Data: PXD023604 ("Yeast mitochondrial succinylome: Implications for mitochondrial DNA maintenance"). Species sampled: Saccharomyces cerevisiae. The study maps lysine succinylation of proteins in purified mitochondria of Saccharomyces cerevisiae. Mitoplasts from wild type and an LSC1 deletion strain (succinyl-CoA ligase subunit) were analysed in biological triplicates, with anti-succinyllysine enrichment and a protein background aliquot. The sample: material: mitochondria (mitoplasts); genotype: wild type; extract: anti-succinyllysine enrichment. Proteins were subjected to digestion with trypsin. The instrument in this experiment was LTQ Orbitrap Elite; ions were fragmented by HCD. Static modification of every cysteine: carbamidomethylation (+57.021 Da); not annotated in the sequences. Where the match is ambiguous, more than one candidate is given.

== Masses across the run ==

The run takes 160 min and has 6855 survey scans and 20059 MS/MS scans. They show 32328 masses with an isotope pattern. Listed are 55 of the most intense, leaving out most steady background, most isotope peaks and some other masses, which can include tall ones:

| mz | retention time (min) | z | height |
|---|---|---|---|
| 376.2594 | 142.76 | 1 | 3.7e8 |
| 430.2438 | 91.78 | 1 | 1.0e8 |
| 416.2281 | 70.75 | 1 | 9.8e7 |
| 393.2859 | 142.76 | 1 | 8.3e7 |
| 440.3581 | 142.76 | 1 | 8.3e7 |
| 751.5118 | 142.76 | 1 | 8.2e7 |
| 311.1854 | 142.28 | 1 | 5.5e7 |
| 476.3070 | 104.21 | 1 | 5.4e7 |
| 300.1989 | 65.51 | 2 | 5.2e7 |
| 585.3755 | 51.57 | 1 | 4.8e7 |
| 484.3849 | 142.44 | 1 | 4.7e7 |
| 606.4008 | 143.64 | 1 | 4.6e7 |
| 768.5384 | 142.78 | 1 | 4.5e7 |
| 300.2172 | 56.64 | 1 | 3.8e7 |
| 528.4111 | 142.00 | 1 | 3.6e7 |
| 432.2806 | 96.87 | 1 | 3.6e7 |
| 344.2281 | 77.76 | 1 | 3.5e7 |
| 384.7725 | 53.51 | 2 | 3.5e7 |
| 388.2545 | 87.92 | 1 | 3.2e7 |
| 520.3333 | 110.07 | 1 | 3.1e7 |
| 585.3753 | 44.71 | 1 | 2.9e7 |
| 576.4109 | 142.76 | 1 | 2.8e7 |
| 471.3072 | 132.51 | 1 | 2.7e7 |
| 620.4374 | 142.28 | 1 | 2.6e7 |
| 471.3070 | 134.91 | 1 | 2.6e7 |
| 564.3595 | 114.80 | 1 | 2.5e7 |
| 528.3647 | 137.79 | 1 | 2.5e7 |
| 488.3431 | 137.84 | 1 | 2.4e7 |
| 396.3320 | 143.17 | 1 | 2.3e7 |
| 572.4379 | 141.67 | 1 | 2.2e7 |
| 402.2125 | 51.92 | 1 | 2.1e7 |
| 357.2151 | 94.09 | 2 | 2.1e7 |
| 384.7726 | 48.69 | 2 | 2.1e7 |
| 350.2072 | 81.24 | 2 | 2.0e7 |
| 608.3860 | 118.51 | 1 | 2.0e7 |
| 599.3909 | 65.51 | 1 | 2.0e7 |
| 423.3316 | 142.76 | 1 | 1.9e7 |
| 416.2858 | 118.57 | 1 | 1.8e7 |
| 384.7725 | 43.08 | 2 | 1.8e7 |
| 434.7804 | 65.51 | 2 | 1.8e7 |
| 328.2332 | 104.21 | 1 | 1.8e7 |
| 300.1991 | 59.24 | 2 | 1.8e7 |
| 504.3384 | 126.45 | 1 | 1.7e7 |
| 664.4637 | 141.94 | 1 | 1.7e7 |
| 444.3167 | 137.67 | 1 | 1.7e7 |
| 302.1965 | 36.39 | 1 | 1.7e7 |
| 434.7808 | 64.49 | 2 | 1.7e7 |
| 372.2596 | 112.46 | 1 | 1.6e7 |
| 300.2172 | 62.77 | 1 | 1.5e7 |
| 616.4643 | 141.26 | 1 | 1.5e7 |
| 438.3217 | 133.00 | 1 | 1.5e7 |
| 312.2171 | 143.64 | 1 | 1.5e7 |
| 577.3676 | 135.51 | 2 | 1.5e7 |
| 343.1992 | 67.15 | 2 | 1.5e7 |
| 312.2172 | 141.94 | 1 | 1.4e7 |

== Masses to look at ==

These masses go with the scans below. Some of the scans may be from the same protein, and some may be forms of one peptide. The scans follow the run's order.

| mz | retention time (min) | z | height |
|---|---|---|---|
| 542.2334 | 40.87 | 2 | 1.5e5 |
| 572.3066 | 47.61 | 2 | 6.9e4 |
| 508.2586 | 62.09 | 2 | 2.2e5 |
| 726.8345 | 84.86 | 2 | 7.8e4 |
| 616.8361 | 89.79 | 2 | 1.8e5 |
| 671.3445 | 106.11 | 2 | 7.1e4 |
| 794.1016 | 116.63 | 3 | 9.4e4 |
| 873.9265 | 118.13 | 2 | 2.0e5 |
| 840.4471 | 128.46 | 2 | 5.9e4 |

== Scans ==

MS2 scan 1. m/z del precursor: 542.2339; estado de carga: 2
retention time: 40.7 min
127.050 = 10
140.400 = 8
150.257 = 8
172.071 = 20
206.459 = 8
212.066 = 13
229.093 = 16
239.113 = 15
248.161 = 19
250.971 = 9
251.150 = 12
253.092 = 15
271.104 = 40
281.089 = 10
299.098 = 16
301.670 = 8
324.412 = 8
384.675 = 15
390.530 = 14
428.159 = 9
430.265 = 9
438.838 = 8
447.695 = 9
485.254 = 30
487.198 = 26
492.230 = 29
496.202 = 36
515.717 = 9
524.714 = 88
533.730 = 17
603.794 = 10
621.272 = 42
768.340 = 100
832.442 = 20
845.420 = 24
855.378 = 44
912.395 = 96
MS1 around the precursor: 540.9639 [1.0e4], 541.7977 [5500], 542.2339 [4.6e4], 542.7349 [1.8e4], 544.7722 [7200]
Rank 1: GNGSFEDETK
Probability correct: 99%
Protein: Dihydrolipoyl dehydrogenase, mitochondrial (LPD1, P09624)
Interpreted peaks:
b2	172.071
b3-NH3	212.066
b3	229.093
y2	248.161
b4-NH3	299.098
y6²⁺	384.675
y8-H2O²⁺	447.695
y4	492.230
y5	621.272
y6	768.340
y7	855.378
y8	912.395

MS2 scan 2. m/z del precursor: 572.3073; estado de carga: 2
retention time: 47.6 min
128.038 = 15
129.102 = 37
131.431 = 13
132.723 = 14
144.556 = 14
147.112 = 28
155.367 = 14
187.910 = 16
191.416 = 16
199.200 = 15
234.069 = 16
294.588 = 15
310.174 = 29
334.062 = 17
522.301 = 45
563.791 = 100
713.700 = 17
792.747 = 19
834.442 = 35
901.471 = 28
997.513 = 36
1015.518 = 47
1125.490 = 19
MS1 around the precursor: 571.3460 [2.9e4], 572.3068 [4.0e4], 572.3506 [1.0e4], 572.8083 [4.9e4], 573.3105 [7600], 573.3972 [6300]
Rank 1: KNK[Succinyl]VTYYK
Probability correct: 70%
Protein: Dihydrolipoyl dehydrogenase, mitochondrial (LPD1, P09624), if the peptide is right
Interpreted peaks:
y1-H2O	129.102
y1	147.112
y2	310.174
prec-NH3²⁺	563.791
b6	834.442
y6	901.471
b7	997.513
y7	1015.518

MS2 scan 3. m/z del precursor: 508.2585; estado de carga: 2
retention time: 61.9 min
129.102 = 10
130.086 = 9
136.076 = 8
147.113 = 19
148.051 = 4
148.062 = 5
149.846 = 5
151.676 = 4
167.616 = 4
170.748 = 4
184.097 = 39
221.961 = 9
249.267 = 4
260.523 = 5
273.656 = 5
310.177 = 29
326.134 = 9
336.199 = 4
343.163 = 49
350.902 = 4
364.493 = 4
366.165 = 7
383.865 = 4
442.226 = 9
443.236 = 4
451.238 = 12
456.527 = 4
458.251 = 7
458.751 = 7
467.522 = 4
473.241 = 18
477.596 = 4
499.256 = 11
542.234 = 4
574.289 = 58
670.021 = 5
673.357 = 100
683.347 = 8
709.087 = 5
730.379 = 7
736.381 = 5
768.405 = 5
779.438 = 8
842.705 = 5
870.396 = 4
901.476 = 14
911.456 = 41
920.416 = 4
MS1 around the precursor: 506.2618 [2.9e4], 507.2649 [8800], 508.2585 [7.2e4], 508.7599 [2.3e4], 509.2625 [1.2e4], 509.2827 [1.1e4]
Rank 1: NK[Succinyl]VTYYK
Probability correct: 99%
Protein: Dihydrolipoyl dehydrogenase, mitochondrial (LPD1, P09624)
Interpreted peaks:
y1-H2O	129.102
y1-NH3	130.086
Imm-Y	136.076
y1	147.113
y2	310.177
b2-NH3	326.134
b2	343.163
b3	442.226
y6²⁺	451.238
y3	473.241
prec-H2O²⁺	499.256
y4	574.289
y5	673.357
y6	901.476

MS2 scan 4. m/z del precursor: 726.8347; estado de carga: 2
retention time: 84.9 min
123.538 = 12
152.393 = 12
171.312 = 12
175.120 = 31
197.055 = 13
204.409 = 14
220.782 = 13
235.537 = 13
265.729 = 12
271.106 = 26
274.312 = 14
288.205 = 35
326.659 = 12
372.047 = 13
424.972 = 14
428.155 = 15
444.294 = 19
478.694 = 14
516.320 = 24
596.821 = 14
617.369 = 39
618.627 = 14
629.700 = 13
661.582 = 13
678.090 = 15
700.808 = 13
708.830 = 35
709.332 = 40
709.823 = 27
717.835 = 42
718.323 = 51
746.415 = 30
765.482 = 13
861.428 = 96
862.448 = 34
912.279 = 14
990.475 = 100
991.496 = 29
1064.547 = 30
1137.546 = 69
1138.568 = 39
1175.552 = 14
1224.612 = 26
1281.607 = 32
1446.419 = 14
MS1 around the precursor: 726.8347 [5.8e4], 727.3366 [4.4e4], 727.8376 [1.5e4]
Relative to scan 1, the neutral mass is about 369.20 Da heavier. Moved by the same mass: that scan's y2 to 617.369 (y4 here), y4 to 861.428 (y6 here), y5 to 990.475 (y7 here), y6 to 1137.546 (y8 here), y8 to 1281.607 (y10 here).
Rank 1: GNGSFEDETK[Succinyl]IR
Probability correct: 99%
Protein: Dihydrolipoyl dehydrogenase, mitochondrial (LPD1, P09624)
Interpreted peaks:
y1	175.120
y2	288.205
y3	516.320
y4	617.369
prec-H2O²⁺	717.835
prec-NH3²⁺	718.323
y5	746.415
y6	861.428
y7	990.475
y8	1137.546
y10	1281.607

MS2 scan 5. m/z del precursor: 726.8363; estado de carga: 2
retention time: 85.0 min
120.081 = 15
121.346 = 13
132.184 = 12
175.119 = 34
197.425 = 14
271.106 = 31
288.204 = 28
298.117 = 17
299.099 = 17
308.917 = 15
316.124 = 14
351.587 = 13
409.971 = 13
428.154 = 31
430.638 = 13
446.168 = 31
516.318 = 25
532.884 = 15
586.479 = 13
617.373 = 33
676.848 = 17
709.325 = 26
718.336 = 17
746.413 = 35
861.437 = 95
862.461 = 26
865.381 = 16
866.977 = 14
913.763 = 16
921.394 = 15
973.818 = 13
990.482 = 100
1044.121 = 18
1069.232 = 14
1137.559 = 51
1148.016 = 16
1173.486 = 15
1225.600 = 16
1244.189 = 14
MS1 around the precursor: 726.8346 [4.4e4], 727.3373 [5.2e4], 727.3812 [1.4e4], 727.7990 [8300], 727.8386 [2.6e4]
Same precursor as scan 4 and at about the same time. The peaks in common include that scan's y1, y2, y3, y4, y5, y6, y7 and y8.
Rank 1: GNGSFEDETK[Succinyl]IR
Probability correct: 99%
Protein: Dihydrolipoyl dehydrogenase, mitochondrial (LPD1, P09624)
Interpreted peaks:
Imm-F	120.081
y1	175.119
y2	288.204
b4-H2O	298.117
b4-NH3	299.099
b4	316.124
b5-NH3	446.168
y3	516.318
y4	617.373
prec-NH3²⁺	718.336
y5	746.413
y6	861.437
y7	990.482
y8	1137.559

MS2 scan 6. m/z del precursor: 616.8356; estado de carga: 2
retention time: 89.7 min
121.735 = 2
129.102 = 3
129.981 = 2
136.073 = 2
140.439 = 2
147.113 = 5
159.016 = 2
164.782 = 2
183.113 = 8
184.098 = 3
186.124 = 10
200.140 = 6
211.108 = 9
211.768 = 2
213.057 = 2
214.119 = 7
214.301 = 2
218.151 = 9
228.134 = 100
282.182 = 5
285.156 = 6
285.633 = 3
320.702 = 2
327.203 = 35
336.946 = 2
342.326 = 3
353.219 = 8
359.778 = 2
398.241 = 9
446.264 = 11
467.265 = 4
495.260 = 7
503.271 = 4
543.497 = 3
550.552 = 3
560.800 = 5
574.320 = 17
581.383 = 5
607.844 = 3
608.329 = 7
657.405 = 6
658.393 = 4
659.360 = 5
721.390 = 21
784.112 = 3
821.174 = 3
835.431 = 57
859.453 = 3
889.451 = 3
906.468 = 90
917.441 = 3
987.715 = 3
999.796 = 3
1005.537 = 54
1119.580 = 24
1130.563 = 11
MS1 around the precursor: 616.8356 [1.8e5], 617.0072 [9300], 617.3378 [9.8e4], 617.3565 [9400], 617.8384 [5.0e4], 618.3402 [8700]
Rank 1: INVANFQK[Succinyl]AK
Probability correct: 99%
Protein: Dihydrolipoyl dehydrogenase, mitochondrial (LPD1, P09624)
Interpreted peaks:
y1-H2O	129.102
y1	147.113
int(NV-CO)	186.124
a2	200.140
b2-NH3	211.108
int(NV)	214.119
y2	218.151
b2	228.134
int(NVA)	285.156
b3	327.203
b4	398.241
y3	446.264
b5-NH3	495.260
y8²⁺	503.271
y4	574.320
y5	721.390
y6	835.431
y7-NH3	889.451
y7	906.468
y8	1005.537
y9	1119.580

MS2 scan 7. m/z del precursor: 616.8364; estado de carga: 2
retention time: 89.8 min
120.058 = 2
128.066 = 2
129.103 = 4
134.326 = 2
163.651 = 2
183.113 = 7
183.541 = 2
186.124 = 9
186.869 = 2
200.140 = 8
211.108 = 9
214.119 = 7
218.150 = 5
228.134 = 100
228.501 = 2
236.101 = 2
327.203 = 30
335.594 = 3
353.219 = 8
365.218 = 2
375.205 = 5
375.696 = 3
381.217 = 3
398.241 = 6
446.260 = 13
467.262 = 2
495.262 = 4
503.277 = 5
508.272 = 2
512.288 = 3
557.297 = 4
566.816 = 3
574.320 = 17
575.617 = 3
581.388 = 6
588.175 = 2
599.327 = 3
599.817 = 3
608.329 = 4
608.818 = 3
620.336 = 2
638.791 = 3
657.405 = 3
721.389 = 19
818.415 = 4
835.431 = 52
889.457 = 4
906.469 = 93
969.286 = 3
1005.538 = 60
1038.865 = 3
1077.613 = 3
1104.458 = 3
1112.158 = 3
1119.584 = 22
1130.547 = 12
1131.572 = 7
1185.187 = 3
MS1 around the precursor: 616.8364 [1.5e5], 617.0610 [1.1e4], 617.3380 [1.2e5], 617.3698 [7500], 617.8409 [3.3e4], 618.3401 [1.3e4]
Same precursor as scan 6 and at about the same time. The peaks in common include scan 6's y3, y4, y5, y6, y7, y8, y8²⁺ and y9.
Rank 1: INVANFQK[Succinyl]AK
Probability correct: 99%
Protein: Dihydrolipoyl dehydrogenase, mitochondrial (LPD1, P09624)
Interpreted peaks:
y1-H2O	129.103
int(NV-CO)	186.124
a2	200.140
b2-NH3	211.108
int(NV)	214.119
y2	218.150
b2	228.134
b3	327.203
b4-NH3	381.217
b4	398.241
y3	446.260
b5-NH3	495.262
y8²⁺	503.277
b5	512.288
y4-NH3	557.297
y4	574.320
y5	721.389
y6	835.431
y7	906.469
y8	1005.538
y9	1119.584

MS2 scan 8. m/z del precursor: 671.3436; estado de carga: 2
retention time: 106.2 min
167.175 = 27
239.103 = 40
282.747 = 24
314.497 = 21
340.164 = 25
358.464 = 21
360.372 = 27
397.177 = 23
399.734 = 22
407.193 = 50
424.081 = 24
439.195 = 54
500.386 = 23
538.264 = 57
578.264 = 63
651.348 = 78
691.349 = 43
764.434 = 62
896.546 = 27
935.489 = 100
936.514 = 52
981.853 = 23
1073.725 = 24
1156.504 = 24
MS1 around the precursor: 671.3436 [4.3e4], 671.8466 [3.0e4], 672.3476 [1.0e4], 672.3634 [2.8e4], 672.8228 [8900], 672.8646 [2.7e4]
Rank 1: SHDVVIIGGGPAGY
Probability correct: 90%
Protein: Dihydrolipoyl dehydrogenase, mitochondrial (LPD1, P09624)
Interpreted peaks:
y2	239.103
y4	407.193
b4	439.195
b5	538.264
y7	578.264
b6	651.348
y8	691.349
b7	764.434
b10	935.489

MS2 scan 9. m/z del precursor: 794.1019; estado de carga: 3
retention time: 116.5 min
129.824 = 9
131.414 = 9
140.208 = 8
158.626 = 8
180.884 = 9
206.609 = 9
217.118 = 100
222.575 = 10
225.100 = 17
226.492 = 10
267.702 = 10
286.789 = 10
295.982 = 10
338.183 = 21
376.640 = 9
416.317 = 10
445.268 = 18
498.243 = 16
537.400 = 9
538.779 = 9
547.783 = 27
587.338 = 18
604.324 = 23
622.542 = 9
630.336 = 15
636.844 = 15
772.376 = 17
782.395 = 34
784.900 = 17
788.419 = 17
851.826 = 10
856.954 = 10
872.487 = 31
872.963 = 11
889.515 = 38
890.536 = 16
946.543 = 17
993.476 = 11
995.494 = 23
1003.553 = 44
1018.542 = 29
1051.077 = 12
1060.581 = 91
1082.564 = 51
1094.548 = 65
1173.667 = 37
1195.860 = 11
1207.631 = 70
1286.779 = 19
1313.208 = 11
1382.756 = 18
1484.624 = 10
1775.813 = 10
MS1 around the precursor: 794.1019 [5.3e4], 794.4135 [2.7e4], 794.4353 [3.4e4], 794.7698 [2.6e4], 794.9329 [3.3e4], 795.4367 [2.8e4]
Rank 1: TINK[Succinyl]SHDVVIIGGGPAGYVAAIK
Probability correct: 40%
Protein: Dihydrolipoyl dehydrogenase, mitochondrial (LPD1, P09624), if the peptide is right
Interpreted peaks:
int(SH)	225.100
y9²⁺	445.268
b8²⁺	498.243
b9-H2O²⁺	538.779
b9²⁺	547.783
y13²⁺	587.338
b10²⁺	604.324
prec-NH3³⁺	788.419
y9-NH3	872.487
y9	889.515
y10	946.543
b8	995.494
y11	1003.553
y12	1060.581
b9	1094.548
y13	1173.667
b10	1207.631

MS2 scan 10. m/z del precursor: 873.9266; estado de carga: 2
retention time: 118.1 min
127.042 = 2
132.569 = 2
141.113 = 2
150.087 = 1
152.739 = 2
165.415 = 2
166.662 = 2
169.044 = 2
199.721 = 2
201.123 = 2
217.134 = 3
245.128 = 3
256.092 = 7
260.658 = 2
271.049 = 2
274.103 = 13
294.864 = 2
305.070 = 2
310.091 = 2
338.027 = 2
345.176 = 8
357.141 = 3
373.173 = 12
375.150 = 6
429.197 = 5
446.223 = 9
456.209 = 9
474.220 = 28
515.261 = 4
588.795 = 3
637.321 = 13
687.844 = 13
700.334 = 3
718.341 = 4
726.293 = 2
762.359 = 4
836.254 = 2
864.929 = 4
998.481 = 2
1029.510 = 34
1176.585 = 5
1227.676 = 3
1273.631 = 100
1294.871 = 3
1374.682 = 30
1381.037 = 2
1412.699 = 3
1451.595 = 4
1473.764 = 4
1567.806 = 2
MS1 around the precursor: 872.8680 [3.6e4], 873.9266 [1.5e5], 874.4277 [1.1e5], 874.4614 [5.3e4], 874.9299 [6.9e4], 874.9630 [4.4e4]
Rank 1: GSEVTPFPGIEIDEEK
Probability correct: 90%
Protein: Dihydrolipoyl dehydrogenase, mitochondrial (LPD1, P09624)
Interpreted peaks:
int(VT)	201.123
int(PF-CO)	217.134
int(PF)	245.128
b3-H2O	256.092
b3	274.103
a4	345.176
b4	373.173
a5	446.223
b5-H2O	456.209
b5	474.220
y9²⁺	515.261
y10²⁺	588.795
y11²⁺	637.321
y12²⁺	687.844
b7-H2O	700.334
b7	718.341
y6	762.359
prec-H2O²⁺	864.929
y9	1029.510
y10	1176.585
y11	1273.631
y12	1374.682
y13	1473.764

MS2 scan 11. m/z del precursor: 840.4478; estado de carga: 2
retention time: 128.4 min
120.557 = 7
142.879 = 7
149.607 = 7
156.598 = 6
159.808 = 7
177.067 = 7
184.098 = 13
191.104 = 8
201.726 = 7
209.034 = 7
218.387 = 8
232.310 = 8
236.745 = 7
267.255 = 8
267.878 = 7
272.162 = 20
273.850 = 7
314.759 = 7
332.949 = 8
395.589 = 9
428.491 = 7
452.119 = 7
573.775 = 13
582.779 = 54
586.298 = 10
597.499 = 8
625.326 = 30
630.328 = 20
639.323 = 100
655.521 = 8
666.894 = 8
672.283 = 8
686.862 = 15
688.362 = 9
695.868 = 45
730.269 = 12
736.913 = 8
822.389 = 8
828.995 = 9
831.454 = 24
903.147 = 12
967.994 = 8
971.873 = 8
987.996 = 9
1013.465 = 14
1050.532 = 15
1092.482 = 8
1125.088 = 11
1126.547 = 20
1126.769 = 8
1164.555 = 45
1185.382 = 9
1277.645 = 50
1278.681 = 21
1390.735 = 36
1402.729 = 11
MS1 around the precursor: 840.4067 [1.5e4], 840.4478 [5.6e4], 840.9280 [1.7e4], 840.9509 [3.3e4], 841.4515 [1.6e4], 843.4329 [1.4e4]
Rank 1: EDHILDVK[Succinyl]NIIVAT
Probability correct: 35%
Protein: Dihydrolipoyl dehydrogenase, mitochondrial (LPD1, P09624), if the peptide is right
Interpreted peaks:
y2	191.104
y3-H2O	272.162
b9-H2O²⁺	573.775
b9²⁺	582.779
b10-H2O²⁺	630.328
b10²⁺	639.323
b11-H2O²⁺	686.862
b11²⁺	695.868
b7	822.389
prec-H2O²⁺	831.454
b9	1164.555
b10	1277.645
b11	1390.735

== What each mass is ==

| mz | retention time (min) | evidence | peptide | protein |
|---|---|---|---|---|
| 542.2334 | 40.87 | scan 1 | GNGSFEDETK | LPD1 |
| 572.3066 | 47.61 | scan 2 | KNK[Succinyl]VTYYK (uncertain) | LPD1, if the peptide is right |
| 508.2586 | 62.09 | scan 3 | NK[Succinyl]VTYYK | LPD1 |
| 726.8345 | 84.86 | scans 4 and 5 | GNGSFEDETK[Succinyl]IR | LPD1 |
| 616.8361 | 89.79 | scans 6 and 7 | INVANFQK[Succinyl]AK | LPD1 |
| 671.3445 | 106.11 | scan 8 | SHDVVIIGGGPAGY | LPD1 |
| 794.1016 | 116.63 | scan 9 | TINK[Succinyl]SHDVVIIGGGPAGYVAAIK (only a guess) | LPD1, if the peptide is right |
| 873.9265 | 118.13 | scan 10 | GSEVTPFPGIEIDEEK | LPD1 |
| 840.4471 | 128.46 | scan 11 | EDHILDVK[Succinyl]NIIVAT (only a guess) | LPD1, if the peptide is right |

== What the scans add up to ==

- Scans 1, 3, 4, 5, 6, 7, 8 and 10: 6 peptides of Dihydrolipoyl dehydrogenase, mitochondrial (LPD1, P09624). These scans cover residues 26-39, 103-112, 130-148 and 175-190 of its 499 residues. Scans 2, 9 and 11 may belong here too.